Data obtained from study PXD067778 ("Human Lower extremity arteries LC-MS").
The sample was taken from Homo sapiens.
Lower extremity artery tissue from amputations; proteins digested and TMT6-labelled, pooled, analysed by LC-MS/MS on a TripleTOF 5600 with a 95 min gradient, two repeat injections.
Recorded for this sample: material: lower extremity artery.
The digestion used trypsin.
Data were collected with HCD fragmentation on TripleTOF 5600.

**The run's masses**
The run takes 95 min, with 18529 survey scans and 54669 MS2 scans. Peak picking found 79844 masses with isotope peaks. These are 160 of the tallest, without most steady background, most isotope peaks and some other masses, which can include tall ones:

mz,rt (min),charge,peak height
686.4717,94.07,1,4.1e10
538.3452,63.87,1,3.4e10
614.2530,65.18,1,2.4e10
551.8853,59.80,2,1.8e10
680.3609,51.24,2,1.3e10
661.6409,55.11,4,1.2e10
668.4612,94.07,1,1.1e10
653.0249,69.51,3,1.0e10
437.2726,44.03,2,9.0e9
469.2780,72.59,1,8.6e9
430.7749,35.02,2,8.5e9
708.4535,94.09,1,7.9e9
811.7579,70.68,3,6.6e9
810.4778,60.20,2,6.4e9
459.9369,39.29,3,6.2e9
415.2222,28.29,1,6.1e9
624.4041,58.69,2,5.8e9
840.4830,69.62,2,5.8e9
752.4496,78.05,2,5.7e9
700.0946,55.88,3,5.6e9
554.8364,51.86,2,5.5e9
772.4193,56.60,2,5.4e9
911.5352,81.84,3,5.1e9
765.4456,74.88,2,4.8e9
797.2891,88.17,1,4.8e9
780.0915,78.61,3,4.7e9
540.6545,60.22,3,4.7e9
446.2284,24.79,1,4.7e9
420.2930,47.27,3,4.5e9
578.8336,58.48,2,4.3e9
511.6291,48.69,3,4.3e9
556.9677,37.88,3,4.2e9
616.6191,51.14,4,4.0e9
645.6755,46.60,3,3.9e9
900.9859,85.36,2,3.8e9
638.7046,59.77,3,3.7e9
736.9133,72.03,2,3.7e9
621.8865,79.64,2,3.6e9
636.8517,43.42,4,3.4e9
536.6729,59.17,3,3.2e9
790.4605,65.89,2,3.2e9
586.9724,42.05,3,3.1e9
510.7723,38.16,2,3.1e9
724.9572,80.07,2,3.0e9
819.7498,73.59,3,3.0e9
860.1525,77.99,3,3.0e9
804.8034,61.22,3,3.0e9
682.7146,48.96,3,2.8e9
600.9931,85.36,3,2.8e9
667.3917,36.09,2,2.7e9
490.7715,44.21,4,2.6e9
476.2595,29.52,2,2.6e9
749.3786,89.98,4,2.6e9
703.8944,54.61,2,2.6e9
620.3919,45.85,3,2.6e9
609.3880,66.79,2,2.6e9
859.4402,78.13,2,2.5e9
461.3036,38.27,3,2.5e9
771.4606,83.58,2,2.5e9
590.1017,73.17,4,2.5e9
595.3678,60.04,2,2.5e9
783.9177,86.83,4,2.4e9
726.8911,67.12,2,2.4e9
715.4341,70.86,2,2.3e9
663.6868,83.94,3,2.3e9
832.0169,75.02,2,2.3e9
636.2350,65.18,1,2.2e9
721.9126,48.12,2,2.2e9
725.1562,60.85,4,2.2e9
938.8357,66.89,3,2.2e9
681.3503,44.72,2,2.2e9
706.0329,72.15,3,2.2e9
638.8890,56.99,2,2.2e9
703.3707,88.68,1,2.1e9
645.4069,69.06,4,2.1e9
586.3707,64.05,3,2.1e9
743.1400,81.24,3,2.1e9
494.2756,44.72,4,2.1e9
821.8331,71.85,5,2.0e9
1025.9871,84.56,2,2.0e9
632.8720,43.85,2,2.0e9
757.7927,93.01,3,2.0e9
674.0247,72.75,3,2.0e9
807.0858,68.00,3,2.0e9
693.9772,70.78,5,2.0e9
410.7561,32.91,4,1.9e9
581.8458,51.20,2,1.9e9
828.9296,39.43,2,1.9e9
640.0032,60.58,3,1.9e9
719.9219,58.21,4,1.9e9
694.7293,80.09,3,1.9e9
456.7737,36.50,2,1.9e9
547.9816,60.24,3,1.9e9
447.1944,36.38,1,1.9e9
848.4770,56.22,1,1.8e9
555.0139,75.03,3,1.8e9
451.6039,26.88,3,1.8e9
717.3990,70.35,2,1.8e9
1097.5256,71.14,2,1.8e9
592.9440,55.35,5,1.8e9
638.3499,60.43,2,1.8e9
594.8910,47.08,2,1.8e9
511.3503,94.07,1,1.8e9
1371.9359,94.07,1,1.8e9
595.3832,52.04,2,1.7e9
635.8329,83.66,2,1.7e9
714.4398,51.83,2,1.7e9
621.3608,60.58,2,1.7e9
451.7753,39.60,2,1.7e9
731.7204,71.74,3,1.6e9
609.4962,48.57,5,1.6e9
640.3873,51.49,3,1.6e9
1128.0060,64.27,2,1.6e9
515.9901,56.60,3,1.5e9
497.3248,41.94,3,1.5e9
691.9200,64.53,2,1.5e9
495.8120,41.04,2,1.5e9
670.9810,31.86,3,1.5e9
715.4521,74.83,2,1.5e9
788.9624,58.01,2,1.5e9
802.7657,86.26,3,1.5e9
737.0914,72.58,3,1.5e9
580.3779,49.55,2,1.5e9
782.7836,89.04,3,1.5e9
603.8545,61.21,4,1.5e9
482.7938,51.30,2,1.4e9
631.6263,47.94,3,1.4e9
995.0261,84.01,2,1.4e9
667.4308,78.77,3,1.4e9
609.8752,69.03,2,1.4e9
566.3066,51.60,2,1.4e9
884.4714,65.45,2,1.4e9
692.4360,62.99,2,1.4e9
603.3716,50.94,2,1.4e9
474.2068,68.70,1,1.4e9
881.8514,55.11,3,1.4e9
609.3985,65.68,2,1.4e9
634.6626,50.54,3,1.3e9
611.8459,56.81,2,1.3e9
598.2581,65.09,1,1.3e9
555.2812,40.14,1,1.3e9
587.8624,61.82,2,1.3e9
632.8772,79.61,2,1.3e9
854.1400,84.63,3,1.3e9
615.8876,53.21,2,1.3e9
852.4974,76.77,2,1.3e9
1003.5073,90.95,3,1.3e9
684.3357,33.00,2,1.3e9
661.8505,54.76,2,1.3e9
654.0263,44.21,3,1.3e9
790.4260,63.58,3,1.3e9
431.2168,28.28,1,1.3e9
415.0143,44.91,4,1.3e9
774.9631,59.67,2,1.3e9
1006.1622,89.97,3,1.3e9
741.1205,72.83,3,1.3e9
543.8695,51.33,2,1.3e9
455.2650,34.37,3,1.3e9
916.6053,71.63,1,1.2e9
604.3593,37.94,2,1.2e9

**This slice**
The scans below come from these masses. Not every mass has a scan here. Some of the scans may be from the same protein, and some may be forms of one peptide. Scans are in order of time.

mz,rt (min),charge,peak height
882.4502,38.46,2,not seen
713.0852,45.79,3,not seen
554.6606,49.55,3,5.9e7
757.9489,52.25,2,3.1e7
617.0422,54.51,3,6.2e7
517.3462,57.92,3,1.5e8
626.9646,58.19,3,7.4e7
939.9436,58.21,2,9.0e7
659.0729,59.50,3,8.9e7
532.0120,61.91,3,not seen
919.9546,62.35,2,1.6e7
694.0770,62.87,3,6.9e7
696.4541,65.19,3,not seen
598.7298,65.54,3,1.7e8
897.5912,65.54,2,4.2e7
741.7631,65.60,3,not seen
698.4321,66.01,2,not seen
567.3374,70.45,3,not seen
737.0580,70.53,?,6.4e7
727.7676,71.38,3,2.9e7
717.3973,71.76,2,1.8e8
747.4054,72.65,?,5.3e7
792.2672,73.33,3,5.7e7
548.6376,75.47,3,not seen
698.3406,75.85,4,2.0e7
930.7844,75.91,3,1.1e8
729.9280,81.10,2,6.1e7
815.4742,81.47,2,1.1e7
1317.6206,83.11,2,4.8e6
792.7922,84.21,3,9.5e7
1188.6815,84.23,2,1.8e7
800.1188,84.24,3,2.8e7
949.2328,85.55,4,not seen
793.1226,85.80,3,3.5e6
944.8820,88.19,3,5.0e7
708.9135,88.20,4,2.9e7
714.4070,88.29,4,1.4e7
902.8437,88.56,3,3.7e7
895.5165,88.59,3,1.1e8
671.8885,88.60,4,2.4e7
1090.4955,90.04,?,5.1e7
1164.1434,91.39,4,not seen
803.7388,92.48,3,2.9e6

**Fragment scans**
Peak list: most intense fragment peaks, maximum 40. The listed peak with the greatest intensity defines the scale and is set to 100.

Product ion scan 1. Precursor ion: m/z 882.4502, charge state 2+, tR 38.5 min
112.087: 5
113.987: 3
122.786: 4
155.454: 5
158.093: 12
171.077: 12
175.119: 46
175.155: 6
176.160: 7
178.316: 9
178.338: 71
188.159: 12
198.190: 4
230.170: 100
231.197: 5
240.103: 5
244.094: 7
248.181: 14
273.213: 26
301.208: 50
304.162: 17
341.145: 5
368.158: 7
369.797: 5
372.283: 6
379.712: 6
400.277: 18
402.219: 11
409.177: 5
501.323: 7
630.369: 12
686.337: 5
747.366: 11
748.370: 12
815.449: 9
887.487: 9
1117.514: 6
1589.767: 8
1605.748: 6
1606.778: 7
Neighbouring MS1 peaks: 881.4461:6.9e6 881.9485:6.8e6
Marked peaks: nothing assigned
What it could be: unknown

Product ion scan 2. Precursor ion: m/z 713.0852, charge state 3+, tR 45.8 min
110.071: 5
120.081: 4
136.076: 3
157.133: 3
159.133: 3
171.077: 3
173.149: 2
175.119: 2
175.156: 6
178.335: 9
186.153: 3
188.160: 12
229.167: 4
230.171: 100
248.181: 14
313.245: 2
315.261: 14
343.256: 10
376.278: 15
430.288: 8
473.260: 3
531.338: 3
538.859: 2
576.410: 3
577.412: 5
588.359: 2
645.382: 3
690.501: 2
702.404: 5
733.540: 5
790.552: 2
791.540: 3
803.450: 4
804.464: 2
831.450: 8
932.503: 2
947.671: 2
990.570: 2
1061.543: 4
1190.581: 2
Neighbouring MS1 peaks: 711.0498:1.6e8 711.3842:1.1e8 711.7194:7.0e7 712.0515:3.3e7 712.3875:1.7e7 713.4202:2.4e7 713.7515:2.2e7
Marked peaks:
y1 376.278
y2 733.540
y4 947.671
y5 2+ 538.859
b1 343.256
b2 430.288
b3 531.338
b4 588.359
b5 645.382
b6 702.404
b7 831.450
b8 932.503
b9 1061.543
b10 1190.581
a1 315.261
a7 803.450
cleaved tag 230.171
What it could be:
* (+229.16)-ISTGGGETEETLK(+229.16)K(+229.16) (99%)

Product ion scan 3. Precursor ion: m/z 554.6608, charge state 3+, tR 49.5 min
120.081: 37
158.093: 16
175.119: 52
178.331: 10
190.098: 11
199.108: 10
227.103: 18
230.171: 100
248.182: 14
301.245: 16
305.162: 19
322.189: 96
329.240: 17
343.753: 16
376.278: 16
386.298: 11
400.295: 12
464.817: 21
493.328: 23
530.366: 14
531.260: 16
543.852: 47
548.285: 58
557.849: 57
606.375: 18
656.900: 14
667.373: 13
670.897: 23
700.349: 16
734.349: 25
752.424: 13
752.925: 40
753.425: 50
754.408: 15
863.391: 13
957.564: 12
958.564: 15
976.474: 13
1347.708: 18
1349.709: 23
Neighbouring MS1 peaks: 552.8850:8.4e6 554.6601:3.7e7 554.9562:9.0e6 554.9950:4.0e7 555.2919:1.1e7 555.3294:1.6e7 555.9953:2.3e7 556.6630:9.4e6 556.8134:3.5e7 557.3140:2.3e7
Marked peaks:
y1 175.119
y2 322.189
y4 548.285
y6 734.349
y7 863.391
y8 976.474
y9 2+ 667.373
b1 329.240
b2 2+ 343.753
b3 2+ 400.295
b4 2+ 464.817
b5 2+ 493.328
b6 2+ 557.849
b7 2+ 606.375
b8 2+ 670.897
y1-NH3 158.093
y2-NH3 305.162
y4-NH3 531.260
a1 301.245
int. EP-CO 199.108
int. EP 227.103
Imm-F 120.081
cleaved tag 230.171
What it could be:
* (+229.16)-VK(+229.16)IEGEPEFR (99%)

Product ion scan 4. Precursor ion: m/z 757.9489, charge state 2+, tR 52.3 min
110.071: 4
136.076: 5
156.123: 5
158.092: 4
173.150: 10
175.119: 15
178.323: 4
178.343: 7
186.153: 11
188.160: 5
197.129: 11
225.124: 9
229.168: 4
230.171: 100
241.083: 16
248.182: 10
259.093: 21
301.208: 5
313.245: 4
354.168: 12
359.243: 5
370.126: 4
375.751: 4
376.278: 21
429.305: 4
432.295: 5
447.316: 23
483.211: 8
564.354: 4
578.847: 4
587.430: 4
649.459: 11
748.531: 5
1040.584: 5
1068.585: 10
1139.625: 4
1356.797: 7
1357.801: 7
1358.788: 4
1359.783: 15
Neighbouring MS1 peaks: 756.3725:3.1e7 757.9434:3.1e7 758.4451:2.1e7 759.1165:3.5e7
Marked peaks:
y1 376.278
y2 447.316
b1 301.208
b8 1068.585
b9 1139.625
y1-NH3 359.243
y2-H2O 429.305
a8 1040.584
Imm-H 110.071
cleaved tag 230.171
What it could be:
* (+229.16)-ALMEAVSHAK(+229.16) (90%)

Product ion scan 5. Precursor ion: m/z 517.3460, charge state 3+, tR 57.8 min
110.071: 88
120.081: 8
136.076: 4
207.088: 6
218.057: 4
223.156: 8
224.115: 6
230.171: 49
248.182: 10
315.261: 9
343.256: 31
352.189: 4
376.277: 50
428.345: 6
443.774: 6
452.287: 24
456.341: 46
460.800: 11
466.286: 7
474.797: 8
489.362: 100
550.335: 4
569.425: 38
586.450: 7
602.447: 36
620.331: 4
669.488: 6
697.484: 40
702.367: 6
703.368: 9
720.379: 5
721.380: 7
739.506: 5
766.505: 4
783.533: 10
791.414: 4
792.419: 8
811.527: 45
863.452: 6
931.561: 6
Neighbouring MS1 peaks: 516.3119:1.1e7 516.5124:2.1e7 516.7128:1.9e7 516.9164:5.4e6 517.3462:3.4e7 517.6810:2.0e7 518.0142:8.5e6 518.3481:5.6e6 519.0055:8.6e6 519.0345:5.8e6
Marked peaks:
y1 376.277
y2 489.362
y3 602.447
y4 739.506
b1 343.256
b2 456.341
b3 569.425
b4 697.484
b5 811.527
b6 2+ 474.797
b6-NH3 931.561
b6-NH3 2+ 466.286
a1 315.261
a2 428.345
a4 669.488
a5 783.533
Imm-H 110.071
cleaved tag 230.171
What it could be:
* (+229.16)-LILQNHILK(+229.16) (99%)

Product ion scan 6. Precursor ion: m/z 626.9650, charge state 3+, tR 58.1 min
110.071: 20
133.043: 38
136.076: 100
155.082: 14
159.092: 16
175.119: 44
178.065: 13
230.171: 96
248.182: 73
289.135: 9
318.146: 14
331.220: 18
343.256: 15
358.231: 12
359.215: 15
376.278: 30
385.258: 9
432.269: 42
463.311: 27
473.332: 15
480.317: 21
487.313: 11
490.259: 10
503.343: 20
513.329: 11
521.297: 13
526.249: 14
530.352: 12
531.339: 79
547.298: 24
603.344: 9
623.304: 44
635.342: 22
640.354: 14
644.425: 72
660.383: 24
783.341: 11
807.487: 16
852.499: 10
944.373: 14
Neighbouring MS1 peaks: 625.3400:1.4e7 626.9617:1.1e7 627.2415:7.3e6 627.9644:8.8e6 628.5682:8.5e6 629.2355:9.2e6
Marked peaks:
y1 175.119
y4 526.249
y5 623.304
y6 783.341
b1 331.220
b2 432.269
b3 531.339
b4 644.425
b5 807.487
y2-NH3 289.135
b3-H2O 513.329
a3 503.343
int. PG 155.082
int. PGY 318.146
Imm-C(cam) 133.043
Imm-Y 136.076
cleaved tag 230.171
What it could be:
* (+229.16)-TTVLYEC(+57.02)C(+57.02)PGYMR (99%)

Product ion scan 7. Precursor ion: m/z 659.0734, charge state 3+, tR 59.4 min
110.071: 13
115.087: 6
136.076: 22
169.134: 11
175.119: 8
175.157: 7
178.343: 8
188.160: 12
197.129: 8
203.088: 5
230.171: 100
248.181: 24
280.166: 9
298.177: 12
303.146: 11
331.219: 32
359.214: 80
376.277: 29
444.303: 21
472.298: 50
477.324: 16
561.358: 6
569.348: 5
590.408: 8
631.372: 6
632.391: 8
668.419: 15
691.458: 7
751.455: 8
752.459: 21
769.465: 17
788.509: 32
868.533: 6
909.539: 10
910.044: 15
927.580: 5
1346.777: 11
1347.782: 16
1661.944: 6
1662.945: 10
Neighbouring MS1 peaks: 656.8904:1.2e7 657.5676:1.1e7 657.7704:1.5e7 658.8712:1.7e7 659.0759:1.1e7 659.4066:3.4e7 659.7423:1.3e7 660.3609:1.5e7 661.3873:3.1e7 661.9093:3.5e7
Marked peaks:
y1 376.277
y2 477.324
y3 590.408
y4 691.458
y5 788.509
y11 2+ 752.459
b1 359.214
b2 472.298
b3 569.348
b4 668.419
b5 769.465
b6 868.533
y6-NH3 927.580
b5-H2O 751.455
a1 331.219
a2 444.303
int. PV-CO 169.134
int. PV 197.129
int. PVT-H2O 280.166
int. PVT 298.177
Imm-Y 136.076
cleaved tag 230.171
What it could be:
* (+229.16)-EIPVTVYRPTLTK(+229.16) (99%)

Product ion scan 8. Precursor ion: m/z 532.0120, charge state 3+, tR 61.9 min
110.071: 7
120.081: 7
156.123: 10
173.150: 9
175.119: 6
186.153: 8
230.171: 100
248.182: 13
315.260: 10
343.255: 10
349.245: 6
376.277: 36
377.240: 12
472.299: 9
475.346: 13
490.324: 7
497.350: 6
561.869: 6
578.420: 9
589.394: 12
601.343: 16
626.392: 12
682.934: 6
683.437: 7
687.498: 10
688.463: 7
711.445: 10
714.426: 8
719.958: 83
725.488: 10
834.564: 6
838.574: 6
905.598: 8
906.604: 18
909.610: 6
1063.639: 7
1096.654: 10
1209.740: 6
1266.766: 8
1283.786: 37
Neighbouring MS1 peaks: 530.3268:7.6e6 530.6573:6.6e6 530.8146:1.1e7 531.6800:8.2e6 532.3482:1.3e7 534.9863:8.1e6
Marked peaks:
y1 376.277
y4 2+ 497.350
y5 2+ 561.869
y6 2+ 626.392
b1 343.255
b2 472.299
b3 601.343
b4 714.426
a1 315.260
Imm-F 120.081
cleaved tag 230.171
What it could be:
* (+229.16)-IEEIFK(+229.16)K(+229.16) (99%)

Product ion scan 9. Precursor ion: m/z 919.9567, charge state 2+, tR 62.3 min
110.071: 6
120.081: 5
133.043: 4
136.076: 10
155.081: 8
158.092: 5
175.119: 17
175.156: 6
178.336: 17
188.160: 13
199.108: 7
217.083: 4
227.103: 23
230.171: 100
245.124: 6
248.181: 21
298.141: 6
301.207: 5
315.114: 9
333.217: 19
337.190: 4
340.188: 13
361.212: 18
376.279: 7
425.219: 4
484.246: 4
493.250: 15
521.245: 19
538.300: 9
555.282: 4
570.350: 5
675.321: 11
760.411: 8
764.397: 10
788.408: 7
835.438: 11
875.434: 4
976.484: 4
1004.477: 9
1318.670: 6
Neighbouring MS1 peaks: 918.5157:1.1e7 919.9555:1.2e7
Marked peaks:
y1 175.119
y3 425.219
y4 538.300
y6 764.397
y7 835.438
y12 1318.670
b1 361.212
b2 521.245
b4 675.321
b5 788.408
b6 875.434
b7 1004.477
y1-NH3 158.092
y2-NH3 245.124
a1 333.217
a2 493.250
a5 760.411
a7 976.484
int. EAP 298.141
int. C(+57.02)PG 315.114
int. PEL 340.188
int. PGLSEA 555.282
Imm-C(cam) 133.043
Imm-Y 136.076
cleaved tag 230.171
What it could be:
* (+229.16)-MC(+57.02)PGLSEAPELYSR (99%)

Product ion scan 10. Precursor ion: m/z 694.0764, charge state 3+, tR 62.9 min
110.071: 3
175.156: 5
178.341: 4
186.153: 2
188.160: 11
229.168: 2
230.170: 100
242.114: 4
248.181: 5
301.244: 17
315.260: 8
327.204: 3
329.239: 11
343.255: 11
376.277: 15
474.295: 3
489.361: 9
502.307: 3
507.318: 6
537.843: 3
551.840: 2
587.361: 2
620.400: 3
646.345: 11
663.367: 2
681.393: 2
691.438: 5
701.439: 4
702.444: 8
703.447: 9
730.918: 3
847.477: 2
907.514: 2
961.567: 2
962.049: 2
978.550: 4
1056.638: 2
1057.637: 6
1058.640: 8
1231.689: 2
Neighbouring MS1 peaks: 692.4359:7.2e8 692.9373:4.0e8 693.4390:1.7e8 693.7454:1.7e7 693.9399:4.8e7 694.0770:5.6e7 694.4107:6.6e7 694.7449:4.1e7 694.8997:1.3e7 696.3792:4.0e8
Marked peaks:
y1 376.277
y2 507.318
y3 620.400
y4 691.438
y6 907.514
y7 978.550
b1 343.255
b2 474.295
b4 646.345
b5 2+ 502.307
b6 2+ 551.840
b7 2+ 587.361
b10 2+ 730.918
a1 315.260
cleaved tag 230.170
What it could be:
* (+229.16)-IMGDK(+229.16)VASEALMK(+229.16) (99%)

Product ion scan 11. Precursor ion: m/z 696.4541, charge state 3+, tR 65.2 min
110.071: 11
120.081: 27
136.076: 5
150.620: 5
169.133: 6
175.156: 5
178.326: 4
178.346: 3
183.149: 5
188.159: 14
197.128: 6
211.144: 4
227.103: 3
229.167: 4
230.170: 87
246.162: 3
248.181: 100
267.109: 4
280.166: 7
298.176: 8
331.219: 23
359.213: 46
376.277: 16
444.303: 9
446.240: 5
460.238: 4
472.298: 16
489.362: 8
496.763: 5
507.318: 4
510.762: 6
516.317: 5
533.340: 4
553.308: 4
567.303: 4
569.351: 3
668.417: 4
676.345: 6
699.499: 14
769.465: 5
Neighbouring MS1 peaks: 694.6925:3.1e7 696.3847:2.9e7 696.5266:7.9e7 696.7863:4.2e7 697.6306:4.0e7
Marked peaks:
y1 376.277
y2 489.362
y4 699.499
b1 359.213
b2 472.298
b3 569.351
b4 668.417
b5 769.465
a1 331.219
a2 444.303
int. PVT-H2O 280.166
int. PVT 298.176
Imm-Y 136.076
cleaved tag 230.170
What it could be:
* (+229.16)-EIPVTVYK(+229.16)PIIK(+229.16) (99%)

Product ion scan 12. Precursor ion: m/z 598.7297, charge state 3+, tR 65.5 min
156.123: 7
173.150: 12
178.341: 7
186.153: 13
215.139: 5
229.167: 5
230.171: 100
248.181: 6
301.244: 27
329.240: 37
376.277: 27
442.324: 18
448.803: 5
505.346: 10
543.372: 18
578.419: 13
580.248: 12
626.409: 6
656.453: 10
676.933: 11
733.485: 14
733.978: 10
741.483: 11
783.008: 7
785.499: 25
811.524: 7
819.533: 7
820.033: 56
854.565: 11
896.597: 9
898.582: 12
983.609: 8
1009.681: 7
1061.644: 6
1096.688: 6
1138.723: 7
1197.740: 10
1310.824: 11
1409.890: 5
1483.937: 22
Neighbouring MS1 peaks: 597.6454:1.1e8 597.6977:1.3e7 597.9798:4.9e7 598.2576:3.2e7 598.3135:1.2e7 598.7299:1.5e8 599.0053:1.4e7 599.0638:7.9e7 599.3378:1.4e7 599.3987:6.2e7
Marked peaks:
y1 376.277
y3 896.597
y3 2+ 448.803
y4 1009.681
y4 2+ 505.346
y5 1138.723
y6 2+ 626.409
y7 2+ 676.933
b1 329.240
b2 442.324
b3 543.372
b4 656.453
b5 785.499
b6 898.582
b7 1061.644
a1 301.244
int. LT 215.139
cleaved tag 230.171
What it could be:
* (+229.16)-VLTLELYK(+229.16)K(+229.16) (99%)

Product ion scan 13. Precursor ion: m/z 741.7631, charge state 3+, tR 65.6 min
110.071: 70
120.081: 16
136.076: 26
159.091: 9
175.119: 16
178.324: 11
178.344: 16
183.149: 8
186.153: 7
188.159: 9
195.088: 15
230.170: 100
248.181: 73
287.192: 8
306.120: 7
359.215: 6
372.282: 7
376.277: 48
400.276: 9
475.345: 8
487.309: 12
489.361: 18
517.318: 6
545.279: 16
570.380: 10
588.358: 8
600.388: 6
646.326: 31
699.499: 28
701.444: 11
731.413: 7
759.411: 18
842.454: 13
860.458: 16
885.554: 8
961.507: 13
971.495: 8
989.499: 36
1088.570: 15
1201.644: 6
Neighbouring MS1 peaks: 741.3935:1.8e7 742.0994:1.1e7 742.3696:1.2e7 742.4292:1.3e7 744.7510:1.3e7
Marked peaks:
y1 376.277
y2 489.361
y4 699.499
b1 359.215
b3 545.279
b4 646.326
b5 759.411
b6 860.458
b7 989.499
b8 1088.570
b9 1201.644
b6-H2O 842.454
b7-H2O 971.495
a5 731.413
a7 961.507
int. HG 195.088
Imm-H 110.071
cleaved tag 230.170
What it could be:
* (+229.16)-EGETITEVIHGEPIIK(+229.16) (99%)

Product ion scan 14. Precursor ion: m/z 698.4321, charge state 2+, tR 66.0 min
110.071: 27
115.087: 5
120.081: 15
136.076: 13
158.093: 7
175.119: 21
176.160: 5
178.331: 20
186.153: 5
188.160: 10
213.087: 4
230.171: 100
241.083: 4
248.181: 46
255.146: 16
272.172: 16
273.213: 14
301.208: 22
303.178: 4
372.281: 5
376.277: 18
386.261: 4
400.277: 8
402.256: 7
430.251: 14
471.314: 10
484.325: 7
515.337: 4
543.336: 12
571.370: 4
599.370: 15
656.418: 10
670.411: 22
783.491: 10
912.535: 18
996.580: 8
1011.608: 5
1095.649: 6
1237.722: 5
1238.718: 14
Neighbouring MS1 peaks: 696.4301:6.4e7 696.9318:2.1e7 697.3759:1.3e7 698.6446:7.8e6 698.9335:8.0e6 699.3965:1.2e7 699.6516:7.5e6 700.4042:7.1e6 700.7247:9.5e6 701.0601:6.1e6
Marked peaks:
y1 175.119
y2 272.172
y4 484.325
y9 996.580
y10 1095.649
b1 301.208
b2 400.277
b3 471.314
b4 599.370
b5 670.411
b6 783.491
b7 912.535
b8 1011.608
y1-NH3 158.093
y2-NH3 255.146
a1 273.213
a2 372.281
cleaved tag 230.171
What it could be:
* (+229.16)-AVAQALEVIPR (99%)

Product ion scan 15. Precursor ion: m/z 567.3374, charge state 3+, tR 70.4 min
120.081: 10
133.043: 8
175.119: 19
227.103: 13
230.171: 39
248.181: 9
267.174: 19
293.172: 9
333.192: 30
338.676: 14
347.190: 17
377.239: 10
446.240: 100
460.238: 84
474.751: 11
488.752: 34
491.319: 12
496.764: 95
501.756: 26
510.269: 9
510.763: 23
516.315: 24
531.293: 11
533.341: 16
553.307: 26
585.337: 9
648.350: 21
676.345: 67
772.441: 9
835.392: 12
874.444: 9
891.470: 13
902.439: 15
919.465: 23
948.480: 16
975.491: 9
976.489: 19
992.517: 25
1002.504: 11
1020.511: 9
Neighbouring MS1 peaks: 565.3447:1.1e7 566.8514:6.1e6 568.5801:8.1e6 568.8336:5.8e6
Marked peaks:
y1 175.119
b1 377.239
y7-H2O 948.480
y7-H2O 2+ 474.751
Imm-F 120.081
cleaved tag 230.171
What it could be:
* (+229.16)-FK(+229.16)LWYTLDR (90%)

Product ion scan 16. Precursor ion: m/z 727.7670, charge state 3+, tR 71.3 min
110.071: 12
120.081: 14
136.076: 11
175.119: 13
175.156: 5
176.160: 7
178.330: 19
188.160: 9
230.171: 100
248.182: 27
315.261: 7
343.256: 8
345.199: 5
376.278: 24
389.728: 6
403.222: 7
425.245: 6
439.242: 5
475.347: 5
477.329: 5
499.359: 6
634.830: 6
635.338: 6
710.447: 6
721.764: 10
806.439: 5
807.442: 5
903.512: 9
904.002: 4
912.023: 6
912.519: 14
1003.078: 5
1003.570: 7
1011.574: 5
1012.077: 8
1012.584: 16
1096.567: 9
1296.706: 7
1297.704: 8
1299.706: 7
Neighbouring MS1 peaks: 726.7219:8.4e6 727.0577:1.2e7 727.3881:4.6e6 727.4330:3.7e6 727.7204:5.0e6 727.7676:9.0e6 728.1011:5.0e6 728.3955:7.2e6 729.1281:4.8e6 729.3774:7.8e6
Marked peaks: nothing assigned
What it could be: unassigned

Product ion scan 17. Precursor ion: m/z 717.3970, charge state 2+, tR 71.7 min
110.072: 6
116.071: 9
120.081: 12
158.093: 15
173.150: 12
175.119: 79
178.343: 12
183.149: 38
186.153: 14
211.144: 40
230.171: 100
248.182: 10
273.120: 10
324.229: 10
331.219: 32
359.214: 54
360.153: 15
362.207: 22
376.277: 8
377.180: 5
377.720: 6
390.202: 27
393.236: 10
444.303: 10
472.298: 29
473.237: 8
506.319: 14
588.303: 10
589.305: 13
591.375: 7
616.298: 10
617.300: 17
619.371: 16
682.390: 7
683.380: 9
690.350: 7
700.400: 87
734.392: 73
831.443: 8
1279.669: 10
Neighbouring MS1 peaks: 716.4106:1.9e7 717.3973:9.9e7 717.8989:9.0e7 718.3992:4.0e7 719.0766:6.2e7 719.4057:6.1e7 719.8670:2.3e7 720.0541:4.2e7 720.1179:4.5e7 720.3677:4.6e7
Marked peaks:
y1 175.119
y3 377.180
y6 700.400
b1 359.214
b2 472.298
b3 619.371
b4 734.392
b5 831.443
y1-NH3 158.093
y2-NH3 273.120
y3-NH3 360.153
y4-NH3 473.237
y6-H2O 682.390
y6-NH3 683.380
a1 331.219
a2 444.303
a3 591.375
int. PI-CO 183.149
int. PI 211.144
int. PII 324.229
Imm-F 120.081
cleaved tag 230.171
What it could be:
* (+229.16)-ELFDPIISDR (99%)

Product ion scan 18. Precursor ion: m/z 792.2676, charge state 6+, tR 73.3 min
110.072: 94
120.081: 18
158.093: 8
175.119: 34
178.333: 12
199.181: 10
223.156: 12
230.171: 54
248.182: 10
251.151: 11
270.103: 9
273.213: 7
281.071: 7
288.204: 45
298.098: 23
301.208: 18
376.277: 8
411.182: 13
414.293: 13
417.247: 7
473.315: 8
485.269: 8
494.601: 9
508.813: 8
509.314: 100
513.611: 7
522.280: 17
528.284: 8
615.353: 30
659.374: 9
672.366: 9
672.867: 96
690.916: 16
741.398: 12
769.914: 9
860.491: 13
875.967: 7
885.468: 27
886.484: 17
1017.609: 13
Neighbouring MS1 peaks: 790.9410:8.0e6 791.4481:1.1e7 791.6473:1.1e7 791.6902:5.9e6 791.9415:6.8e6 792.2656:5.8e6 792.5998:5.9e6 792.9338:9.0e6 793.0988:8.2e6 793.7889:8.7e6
Marked peaks:
y1 175.119
y2 288.204
y3 417.247
y5 659.374
y7 885.468
y11 2+ 690.916
b1 301.208
b2 414.293
b5 2+ 509.314
b7 2+ 615.353
b8 2+ 672.867
b9 2+ 741.398
b9 3+ 494.601
b10 3+ 528.284
y1-NH3 158.093
a1 273.213
int. HL-CO 223.156
int. HL 251.151
int. C(+57.02)H-CO 270.103
int. C(+57.02)H 298.098
int. C(+57.02)HL 411.182
Imm-H 110.072
Imm-F 120.081
cleaved tag 230.171
What it could be:
* (+229.16)-AIMK(+229.16)DPDDHTVC(+57.02)HLLFANQTEK(+229.16)DILLRPELEELR picked at isotope +1 (85%)

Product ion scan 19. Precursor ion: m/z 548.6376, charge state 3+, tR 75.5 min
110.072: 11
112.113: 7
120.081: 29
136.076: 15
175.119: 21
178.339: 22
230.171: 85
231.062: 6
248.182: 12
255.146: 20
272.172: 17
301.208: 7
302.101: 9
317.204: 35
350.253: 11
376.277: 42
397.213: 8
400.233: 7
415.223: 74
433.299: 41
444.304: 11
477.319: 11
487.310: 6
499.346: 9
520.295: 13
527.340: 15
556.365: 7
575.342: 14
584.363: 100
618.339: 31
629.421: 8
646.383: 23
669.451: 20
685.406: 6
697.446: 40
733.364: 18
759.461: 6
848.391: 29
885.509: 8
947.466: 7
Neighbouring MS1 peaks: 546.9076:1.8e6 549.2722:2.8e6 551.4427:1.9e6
Marked peaks:
y1 175.119
y2 272.172
y3 400.233
y5 618.339
y6 733.364
y7 848.391
y8 947.466
b1 317.204
b3 527.340
b4 584.363
b5 697.446
y2-NH3 255.146
a3 499.346
a4 556.365
a5 669.451
int. DD 231.062
int. DDA 302.101
Imm-F 120.081
cleaved tag 230.171
What it could be:
* (+229.16)-SPLGLVDDAFQPR (99%)

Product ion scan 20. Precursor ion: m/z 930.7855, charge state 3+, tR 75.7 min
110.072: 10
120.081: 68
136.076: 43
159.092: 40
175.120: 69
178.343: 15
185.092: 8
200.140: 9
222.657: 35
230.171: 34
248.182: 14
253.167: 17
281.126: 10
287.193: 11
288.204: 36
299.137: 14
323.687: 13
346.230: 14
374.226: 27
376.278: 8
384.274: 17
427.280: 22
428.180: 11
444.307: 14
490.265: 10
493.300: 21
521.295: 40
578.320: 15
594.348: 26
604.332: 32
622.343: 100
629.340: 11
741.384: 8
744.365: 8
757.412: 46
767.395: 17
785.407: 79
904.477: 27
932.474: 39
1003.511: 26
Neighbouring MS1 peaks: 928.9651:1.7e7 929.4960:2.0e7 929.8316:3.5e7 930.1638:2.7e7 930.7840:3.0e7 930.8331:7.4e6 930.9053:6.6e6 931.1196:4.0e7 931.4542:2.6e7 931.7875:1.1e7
Marked peaks:
y1 175.120
y3 444.307
y3 2+ 222.657
y5 2+ 323.687
b1 287.193
b2 374.226
b3 521.295
b4 622.343
b5 785.407
b6 932.474
b7 1003.511
y3-NH3 427.280
y5-NH3 629.340
y6-NH3 744.365
b4-H2O 604.332
b5-H2O 767.395
a2 346.230
a3 493.300
a4 594.348
a5 757.412
a6 904.477
int. PS 185.092
int. PSN-H2O 281.126
int. PSN 299.137
int. PSNE 428.180
Imm-F 120.081
Imm-Y 136.076
Imm-W 159.092
cleaved tag 230.171
What it could be:
* (+229.16)-GSFTYFAPSNEAWDNLDSDIRR (90%)

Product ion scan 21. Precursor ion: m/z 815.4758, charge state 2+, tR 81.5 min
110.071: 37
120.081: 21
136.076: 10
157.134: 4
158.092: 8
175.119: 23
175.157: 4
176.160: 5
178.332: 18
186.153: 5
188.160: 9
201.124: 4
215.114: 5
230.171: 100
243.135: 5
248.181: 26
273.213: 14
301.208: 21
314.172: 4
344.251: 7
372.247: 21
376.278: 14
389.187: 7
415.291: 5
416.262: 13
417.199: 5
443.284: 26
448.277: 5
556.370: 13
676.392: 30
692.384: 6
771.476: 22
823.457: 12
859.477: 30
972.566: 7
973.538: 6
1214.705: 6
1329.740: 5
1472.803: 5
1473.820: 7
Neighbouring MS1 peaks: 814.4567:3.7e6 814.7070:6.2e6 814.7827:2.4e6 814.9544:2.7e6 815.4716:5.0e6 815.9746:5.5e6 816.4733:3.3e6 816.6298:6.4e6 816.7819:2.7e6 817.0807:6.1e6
Marked peaks:
y1 175.119
y4 416.262
y7 771.476
y9 973.538
y13 1329.740
b1 301.208
b2 372.247
b3 443.284
b4 556.370
b7 859.477
b8 972.566
y1-NH3 158.092
y2-NH3 215.114
a1 273.213
a2 344.251
a3 415.291
int. LE 243.135
int. LEA 314.172
int. ITSD 417.199
cleaved tag 230.171
What it could be:
* (+229.16)-AAAITSDILEALGR (99%)

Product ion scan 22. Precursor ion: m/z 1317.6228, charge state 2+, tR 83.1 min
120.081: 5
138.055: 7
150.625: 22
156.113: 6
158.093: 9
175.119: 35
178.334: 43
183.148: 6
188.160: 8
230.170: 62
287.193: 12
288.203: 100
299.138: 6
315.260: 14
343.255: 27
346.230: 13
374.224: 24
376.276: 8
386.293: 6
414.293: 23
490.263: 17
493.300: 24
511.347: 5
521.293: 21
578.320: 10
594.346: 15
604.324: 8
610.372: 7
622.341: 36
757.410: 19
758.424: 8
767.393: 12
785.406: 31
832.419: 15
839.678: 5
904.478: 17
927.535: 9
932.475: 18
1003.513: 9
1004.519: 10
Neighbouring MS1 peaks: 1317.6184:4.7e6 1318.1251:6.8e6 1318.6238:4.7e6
Against scan 20, this peptide measures about 156.10 Da lighter. Recurring here: that scan's b1, b2, b3, b4, b5, b6, b7 and y1. Shifted by that mass: scan 20's y3 to 288.203 (y2 here).
Marked peaks:
y1 175.119
y2 288.203
y4 490.263
y7 832.419
b1 287.193
b2 374.224
b3 521.293
b4 622.341
b5 785.406
b6 932.475
b7 1003.513
y1-NH3 158.093
b5-H2O 767.393
a2 346.230
a3 493.300
a4 594.346
a5 757.410
a6 904.478
int. PSN 299.138
Imm-F 120.081
cleaved tag 230.170
b7 13C 1004.519
What it could be:
* (+229.16)-GSFTYFAPSNEAWDNLDSDIR (99%)

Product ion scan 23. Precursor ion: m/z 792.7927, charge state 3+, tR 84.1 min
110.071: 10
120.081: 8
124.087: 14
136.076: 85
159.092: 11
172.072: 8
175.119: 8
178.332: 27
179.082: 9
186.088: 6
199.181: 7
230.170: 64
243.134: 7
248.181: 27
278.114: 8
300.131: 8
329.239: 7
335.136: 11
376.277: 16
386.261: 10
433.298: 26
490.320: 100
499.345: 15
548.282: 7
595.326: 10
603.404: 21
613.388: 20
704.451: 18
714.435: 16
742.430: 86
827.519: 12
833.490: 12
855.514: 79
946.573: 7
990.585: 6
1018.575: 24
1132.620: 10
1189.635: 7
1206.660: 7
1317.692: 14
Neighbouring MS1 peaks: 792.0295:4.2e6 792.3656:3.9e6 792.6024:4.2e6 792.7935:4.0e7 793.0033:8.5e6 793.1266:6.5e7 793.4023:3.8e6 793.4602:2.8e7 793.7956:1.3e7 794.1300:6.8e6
Marked peaks:
y1 376.277
y2 433.298
y3 490.320
y4 603.404
y5 704.451
y6 833.490
y7 946.573
b1 329.239
b2 386.261
b3 499.345
b4 613.388
b5 742.430
b6 855.514
b7 1018.575
b8 1132.620
b9 1189.635
b10 1317.692
a5 714.435
a6 827.519
a7 990.585
int. NG 172.072
int. GQ 186.088
int. EL 243.134
int. YN 278.114
int. NGQ 300.131
int. YNG 335.136
Imm-Y 136.076
cleaved tag 230.170
What it could be:
* (+229.16)-VGLNELYNGQILETIGGK(+229.16) (99%)

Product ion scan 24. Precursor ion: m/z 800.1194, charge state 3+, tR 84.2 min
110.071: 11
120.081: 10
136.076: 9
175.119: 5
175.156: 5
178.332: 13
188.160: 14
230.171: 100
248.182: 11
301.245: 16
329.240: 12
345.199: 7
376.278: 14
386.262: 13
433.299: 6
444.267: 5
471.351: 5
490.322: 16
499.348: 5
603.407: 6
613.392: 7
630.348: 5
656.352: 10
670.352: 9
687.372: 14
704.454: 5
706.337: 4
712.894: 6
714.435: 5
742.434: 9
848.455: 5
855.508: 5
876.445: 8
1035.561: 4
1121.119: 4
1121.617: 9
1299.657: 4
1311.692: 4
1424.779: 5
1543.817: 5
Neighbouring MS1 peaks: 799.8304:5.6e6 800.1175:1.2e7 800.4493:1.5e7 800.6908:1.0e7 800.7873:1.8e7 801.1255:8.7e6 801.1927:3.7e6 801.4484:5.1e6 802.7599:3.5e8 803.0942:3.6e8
Marked peaks: nothing assigned
What it could be: no peptide assigned

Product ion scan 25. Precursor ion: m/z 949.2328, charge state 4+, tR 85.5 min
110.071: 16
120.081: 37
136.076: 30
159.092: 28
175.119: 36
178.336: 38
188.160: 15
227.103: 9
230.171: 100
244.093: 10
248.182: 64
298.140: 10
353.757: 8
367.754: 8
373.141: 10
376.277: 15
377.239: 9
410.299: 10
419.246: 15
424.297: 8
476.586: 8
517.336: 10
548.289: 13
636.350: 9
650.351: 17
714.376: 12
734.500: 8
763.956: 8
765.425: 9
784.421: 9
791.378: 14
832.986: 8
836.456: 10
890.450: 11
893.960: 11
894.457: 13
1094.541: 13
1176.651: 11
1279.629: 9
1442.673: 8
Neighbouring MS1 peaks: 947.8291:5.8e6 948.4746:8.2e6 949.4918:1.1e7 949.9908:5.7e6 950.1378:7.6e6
Marked peaks:
y1 175.119
y3 419.246
y4 548.289
y6 791.378
y7 890.450
y9 1094.541
y11 1279.629
y12 1442.673
b1 377.239
b2 734.500
b2 2+ 367.754
b3 2+ 424.297
b4 2+ 517.336
b15 3+ 784.421
b9-NH3 2+ 832.986
int. APE 298.140
int. NEE 373.141
Imm-F 120.081
Imm-Y 136.076
Imm-W 159.092
cleaved tag 230.171
What it could be:
* (+229.16)-FK(+229.16)LWYTLDRAPEAWDYGQGFVNEEMIR picked at isotope +1 (85%)
* (+229.16)-FK(+229.16)LWYTLDRAPEAWDYGQ(+0.98)GFVNEEMIR (5%)
A deamidated peptide is hard to tell from a heavier isotope of the unmodified one.

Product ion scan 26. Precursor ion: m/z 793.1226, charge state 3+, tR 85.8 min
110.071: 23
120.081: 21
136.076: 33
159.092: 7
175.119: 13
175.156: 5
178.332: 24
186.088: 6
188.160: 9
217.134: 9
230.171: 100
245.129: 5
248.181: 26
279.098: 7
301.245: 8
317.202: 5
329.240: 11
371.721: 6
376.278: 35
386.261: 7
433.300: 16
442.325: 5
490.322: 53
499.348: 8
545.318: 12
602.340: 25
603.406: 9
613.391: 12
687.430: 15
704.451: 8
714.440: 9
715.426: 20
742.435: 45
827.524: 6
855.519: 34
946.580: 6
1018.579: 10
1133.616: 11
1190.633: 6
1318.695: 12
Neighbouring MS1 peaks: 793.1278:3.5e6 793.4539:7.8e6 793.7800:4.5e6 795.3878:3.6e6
Against scan 23, the neutral mass is about 0.99 Da heavier. The peaks in common include that scan's b6, b7, y1, y2, y3, y4, y5 and y7. Shifted by that mass: scan 23's b8 to 1133.616, b9 to 1190.633, b10 to 1318.695.
Marked peaks:
y1 376.278
y2 433.300
y3 490.322
y4 603.406
y5 704.451
y7 946.580
b1 329.240
b2 386.261
b3 499.348
b4 613.391
b5 742.435
b6 855.519
b7 1018.579
b8 1133.616
b9 1190.633
b10 1318.695
y5-NH3 687.430
a1 301.245
a5 714.440
a6 827.524
int. GQ 186.088
int. YN(+0.98) 279.098
Imm-Y 136.076
cleaved tag 230.171
What it could be:
* (+229.16)-VGLNELYN(+0.98)GQILETIGGK(+229.16) (99%)

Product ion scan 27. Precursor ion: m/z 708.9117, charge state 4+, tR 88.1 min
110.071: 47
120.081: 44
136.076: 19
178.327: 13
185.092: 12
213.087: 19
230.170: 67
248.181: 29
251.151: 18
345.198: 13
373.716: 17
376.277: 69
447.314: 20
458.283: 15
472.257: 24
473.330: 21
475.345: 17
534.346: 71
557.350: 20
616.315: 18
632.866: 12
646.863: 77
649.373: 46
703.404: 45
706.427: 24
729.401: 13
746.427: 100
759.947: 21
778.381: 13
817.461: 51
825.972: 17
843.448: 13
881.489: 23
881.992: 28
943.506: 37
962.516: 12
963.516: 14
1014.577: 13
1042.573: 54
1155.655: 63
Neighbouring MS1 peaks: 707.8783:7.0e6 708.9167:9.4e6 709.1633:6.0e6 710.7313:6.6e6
Marked peaks:
y1 376.277
y2 447.314
y3 534.346
y4 649.373
y5 746.427
y5 2+ 373.716
b1 345.198
b2 458.283
b3 557.350
b7 943.506
b8 1042.573
b9 1155.655
b10 2+ 646.863
b11 2+ 703.404
b12 2+ 759.947
b13 2+ 817.461
b14 2+ 881.489
y5-NH3 729.401
a8 1014.577
int. PD-CO 185.092
int. PD 213.087
int. IH 251.151
Imm-H 110.071
cleaved tag 230.170
b14 2+ 13C 881.992
What it could be:
* (+229.16)-DIVTNNGVIHLIDQVLIPDSAK(+229.16) (99%)

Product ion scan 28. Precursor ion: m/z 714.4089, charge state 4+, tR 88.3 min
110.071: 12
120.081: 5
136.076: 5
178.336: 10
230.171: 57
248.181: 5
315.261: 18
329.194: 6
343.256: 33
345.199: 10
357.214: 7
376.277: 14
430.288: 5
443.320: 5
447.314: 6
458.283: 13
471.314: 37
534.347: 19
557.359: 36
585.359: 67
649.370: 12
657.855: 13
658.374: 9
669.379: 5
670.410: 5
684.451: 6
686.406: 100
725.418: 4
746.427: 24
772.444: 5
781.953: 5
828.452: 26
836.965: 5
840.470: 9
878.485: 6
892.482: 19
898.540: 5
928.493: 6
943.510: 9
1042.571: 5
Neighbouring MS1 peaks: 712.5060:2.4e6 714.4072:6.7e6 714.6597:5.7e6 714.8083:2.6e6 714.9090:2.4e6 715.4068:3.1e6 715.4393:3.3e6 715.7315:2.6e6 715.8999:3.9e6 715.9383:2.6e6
Compared with scan 27, the neutral mass is about 21.99 Da heavier. Recurring here: scan 27's b2, b7, b8, y1, y2, y3, y4 and y5. Shifted by that mass, divided by the ion's charge: scan 27's b13 2+ to 828.452, b14 2+ to 892.482.
Marked peaks:
y1 376.277
y2 447.314
y3 534.347
y4 649.370
y5 746.427
y11 2+ 725.418
y12 2+ 781.953
b1 345.199
b2 458.283
b5 772.444
b7 943.510
b8 1042.571
b13 2+ 828.452
b14 2+ 892.482
a2 430.288
Imm-H 110.071
cleaved tag 230.171
What it could be:
* (+229.16)-DIVTNNGVIHLIDQVLIPDSAK(+229.16) with a sodium ion in place of a proton (+21.982 Da) (unlocalised) (90%)

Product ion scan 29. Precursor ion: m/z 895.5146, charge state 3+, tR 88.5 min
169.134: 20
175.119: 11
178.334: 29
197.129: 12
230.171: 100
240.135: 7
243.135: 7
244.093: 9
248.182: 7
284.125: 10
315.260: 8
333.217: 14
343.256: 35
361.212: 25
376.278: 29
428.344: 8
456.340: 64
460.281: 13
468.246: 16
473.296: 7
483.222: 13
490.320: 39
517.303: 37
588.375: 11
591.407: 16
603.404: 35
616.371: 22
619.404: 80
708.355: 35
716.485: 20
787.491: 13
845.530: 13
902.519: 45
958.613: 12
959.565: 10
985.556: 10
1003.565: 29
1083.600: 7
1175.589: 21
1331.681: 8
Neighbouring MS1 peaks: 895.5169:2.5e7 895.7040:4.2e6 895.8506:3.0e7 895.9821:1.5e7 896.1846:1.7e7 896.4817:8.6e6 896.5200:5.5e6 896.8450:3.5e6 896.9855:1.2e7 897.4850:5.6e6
Marked peaks:
y1 376.278
y2 490.320
y3 603.404
y4 716.485
y5 845.530
y6 958.613
b1 343.256
b2 456.340
b3 619.404
b5 787.491
b6 902.519
b7 1003.565
y2-NH3 473.296
b7-H2O 985.556
a1 315.260
a2 428.344
a3 591.407
int. PV-CO 169.134
int. PV 197.129
int. LE 243.135
int. DQ 244.093
int. PAD 284.125
int. PVGND 483.222
cleaved tag 230.171
What it could be:
* (+229.16)-LLYPADTPVGNDQLLEILNK(+229.16) (99%)

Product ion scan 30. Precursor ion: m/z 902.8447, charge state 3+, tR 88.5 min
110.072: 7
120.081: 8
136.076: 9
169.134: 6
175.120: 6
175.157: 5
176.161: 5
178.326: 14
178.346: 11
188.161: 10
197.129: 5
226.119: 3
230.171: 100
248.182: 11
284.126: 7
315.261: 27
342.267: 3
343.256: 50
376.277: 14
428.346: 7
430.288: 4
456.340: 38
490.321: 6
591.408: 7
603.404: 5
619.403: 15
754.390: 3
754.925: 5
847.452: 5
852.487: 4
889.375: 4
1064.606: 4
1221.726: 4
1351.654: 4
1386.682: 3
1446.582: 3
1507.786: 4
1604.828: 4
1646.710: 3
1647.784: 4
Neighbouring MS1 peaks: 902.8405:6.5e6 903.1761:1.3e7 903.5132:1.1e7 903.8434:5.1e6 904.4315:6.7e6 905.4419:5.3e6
Marked peaks:
y1 376.277
y2 490.321
y3 603.404
y13 2+ 852.487
b1 343.256
b2 456.340
b3 619.403
a1 315.261
a2 428.346
a3 591.408
int. PV-CO 169.134
int. PV 197.129
int. PAD 284.126
Imm-Y 136.076
cleaved tag 230.171
What it could be:
* (+229.16)-LLYPADTPVGNDQLLEILNK(+229.16) and a sodium ion in place of a proton (+21.982 Da), position not fixed by the fragments (40%)

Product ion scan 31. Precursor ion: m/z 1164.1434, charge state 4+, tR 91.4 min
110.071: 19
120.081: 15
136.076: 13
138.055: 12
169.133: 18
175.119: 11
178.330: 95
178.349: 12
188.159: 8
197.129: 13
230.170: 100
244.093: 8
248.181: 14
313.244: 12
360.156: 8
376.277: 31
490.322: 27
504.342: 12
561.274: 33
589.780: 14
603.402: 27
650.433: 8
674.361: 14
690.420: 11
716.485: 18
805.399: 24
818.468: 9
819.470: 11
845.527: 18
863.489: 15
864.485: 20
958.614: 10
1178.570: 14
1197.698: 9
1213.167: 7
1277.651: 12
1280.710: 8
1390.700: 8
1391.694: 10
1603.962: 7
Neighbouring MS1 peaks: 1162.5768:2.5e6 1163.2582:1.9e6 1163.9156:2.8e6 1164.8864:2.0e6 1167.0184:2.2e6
Marked peaks:
y1 376.277
y2 490.322
y3 603.402
y4 716.485
y5 845.527
y6 958.614
b3 561.274
b4 674.361
b5 805.399
b9 1178.570
b11 1390.700
Imm-H 110.071
Imm-Y 136.076
cleaved tag 230.170
b11 13C 1391.694
What it could be:
* (+229.16)-ESDIMTTNGVIHVVDK(+229.16)LLYPADTPVGNDQLLEILNK(+229.16) picked at isotope +1 (55%)
* (+229.16)-ESDIMTTNGVIHVVDK(+229.16)LLYPADTPVGN(+0.98)DQLLEILNK(+229.16) (15%)
* (+229.16)-ESDIMTTN(+0.98)GVIHVVDK(+229.16)LLYPADTPVGNDQLLEILNK(+229.16) (15%)
A deamidated peptide is hard to tell from a heavier isotope of the unmodified one.

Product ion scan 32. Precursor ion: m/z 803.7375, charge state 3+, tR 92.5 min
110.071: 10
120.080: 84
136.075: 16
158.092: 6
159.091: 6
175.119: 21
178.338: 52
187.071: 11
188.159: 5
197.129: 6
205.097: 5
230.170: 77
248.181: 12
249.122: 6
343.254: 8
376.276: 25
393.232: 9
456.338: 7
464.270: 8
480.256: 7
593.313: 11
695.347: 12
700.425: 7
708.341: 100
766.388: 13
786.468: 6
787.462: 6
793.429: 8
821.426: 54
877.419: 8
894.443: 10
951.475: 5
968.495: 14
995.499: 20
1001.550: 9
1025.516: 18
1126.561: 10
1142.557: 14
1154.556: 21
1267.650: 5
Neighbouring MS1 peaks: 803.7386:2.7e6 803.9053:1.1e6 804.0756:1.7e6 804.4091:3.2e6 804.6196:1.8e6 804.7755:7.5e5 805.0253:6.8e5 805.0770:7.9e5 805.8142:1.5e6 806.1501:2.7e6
Marked peaks:
y1 175.119
y4 480.256
y6 695.347
y7 766.388
y8 894.443
y9 995.499
y10 1142.557
b1 393.232
b2 464.270
b3 593.313
b4 708.341
b5 821.426
b6 968.495
b7 1025.516
b8 1154.556
b9 1267.650
y1-NH3 158.092
y8-NH3 877.419
a5 793.429
a8 1126.561
int. GE 187.071
int. FG 205.097
int. FT 249.122
Imm-F 120.080
Imm-Y 136.075
cleaved tag 230.170
What it could be:
* (+229.16)-YAEDIFGELFTQANTFASR (99%)

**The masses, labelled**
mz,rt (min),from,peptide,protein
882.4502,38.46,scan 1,not assigned,-
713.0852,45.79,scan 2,(+229.16)-ISTGGGETEETLK(+229.16)K(+229.16),POSTN
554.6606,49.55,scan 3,(+229.16)-VK(+229.16)IEGEPEFR,POSTN
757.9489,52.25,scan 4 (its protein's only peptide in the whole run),(+229.16)-ALMEAVSHAK(+229.16),ARFGEF2 (rests on one peptide)
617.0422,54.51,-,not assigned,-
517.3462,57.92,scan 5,(+229.16)-LILQNHILK(+229.16),POSTN
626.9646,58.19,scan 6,(+229.16)-TTVLYEC(+57.02)C(+57.02)PGYMR,POSTN
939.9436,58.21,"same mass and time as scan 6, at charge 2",(+229.16)-TTVLYEC(+57.02)C(+57.02)PGYMR,POSTN
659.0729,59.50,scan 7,(+229.16)-EIPVTVYRPTLTK(+229.16),a variant or close relative of POSTN
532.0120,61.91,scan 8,(+229.16)-IEEIFK(+229.16)K(+229.16),CKM
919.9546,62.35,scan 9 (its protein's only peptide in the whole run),(+229.16)-MC(+57.02)PGLSEAPELYSR,MRGPRF (rests on one peptide)
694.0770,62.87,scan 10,(+229.16)-IMGDK(+229.16)VASEALMK(+229.16),POSTN
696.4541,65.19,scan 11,(+229.16)-EIPVTVYK(+229.16)PIIK(+229.16),a variant or close relative of POSTN
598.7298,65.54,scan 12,(+229.16)-VLTLELYK(+229.16)K(+229.16),CKM
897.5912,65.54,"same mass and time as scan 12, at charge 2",(+229.16)-VLTLELYK(+229.16)K(+229.16),CKM
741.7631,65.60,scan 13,(+229.16)-EGETITEVIHGEPIIK(+229.16),POSTN
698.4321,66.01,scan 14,(+229.16)-AVAQALEVIPR,CCT3
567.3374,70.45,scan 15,(+229.16)-FK(+229.16)LWYTLDR,CYB5R3
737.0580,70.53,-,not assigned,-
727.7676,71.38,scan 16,not assigned,-
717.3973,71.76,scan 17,(+229.16)-ELFDPIISDR,CKM
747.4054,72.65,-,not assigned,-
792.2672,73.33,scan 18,(+229.16)-AIMK(+229.16)DPDDHTVC(+57.02)HLLFANQTEK(+229.16)DILLRPELEELR picked at isotope +1,CYB5R3
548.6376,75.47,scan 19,(+229.16)-SPLGLVDDAFQPR,SYNPO2
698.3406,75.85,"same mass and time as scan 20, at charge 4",(+229.16)-GSFTYFAPSNEAWDNLDSDIRR,POSTN
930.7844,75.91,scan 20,(+229.16)-GSFTYFAPSNEAWDNLDSDIRR,POSTN
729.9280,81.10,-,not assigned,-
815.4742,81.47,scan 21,(+229.16)-AAAITSDILEALGR,POSTN
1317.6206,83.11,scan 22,(+229.16)-GSFTYFAPSNEAWDNLDSDIR,POSTN
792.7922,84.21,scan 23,(+229.16)-VGLNELYNGQILETIGGK(+229.16),POSTN
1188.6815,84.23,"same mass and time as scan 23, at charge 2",(+229.16)-VGLNELYNGQILETIGGK(+229.16),POSTN
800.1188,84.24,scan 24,not assigned,-
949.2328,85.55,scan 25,(+229.16)-FK(+229.16)LWYTLDRAPEAWDYGQGFVNEEMIR picked at isotope +1,CYB5R3
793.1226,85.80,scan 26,(+229.16)-VGLNELYN(+0.98)GQILETIGGK(+229.16),POSTN
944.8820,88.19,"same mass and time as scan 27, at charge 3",(+229.16)-DIVTNNGVIHLIDQVLIPDSAK(+229.16),POSTN
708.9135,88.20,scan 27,(+229.16)-DIVTNNGVIHLIDQVLIPDSAK(+229.16),POSTN
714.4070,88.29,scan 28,(+229.16)-DIVTNNGVIHLIDQVLIPDSAK(+229.16) with a sodium ion in place of a proton (+21.982 Da); the site is not settled,POSTN
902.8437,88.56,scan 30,"(+229.16)-LLYPADTPVGNDQLLEILNK(+229.16) and a sodium ion in place of a proton (+21.982 Da), position not fixed by the fragments (only a guess)","POSTN, if the peptide is right"
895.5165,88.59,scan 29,(+229.16)-LLYPADTPVGNDQLLEILNK(+229.16),POSTN
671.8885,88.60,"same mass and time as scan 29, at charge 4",(+229.16)-LLYPADTPVGNDQLLEILNK(+229.16),POSTN
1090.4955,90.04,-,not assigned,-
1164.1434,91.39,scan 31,(+229.16)-ESDIMTTNGVIHVVDK(+229.16)LLYPADTPVGNDQLLEILNK(+229.16) picked at isotope +1 (uncertain),POSTN
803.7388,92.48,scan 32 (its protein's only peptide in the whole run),(+229.16)-YAEDIFGELFTQANTFASR,WASF2 (rests on one peptide)

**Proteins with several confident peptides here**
- Scans 2, 3, 5, 6, 7, 10, 11, 13, 20, 21, 22, 23, 26, 27, 28, 29 and 31: 15 peptides of Periostin (POSTN, Q15063) or of its close relatives. Scan 30 may belong here too.
- Scans 8, 12 and 17: 3 peptides of Creatine kinase M-type (CKM, P06732). These scans cover residues 33-41, 87-96 and 260-266 of its 381 residues.
- Scans 15, 18 and 25: 3 peptides of NADH-cytochrome b5 reductase 3 (CYB5R3, P00387). These scans cover residues 193-226 and 233-259 of its 301 residues.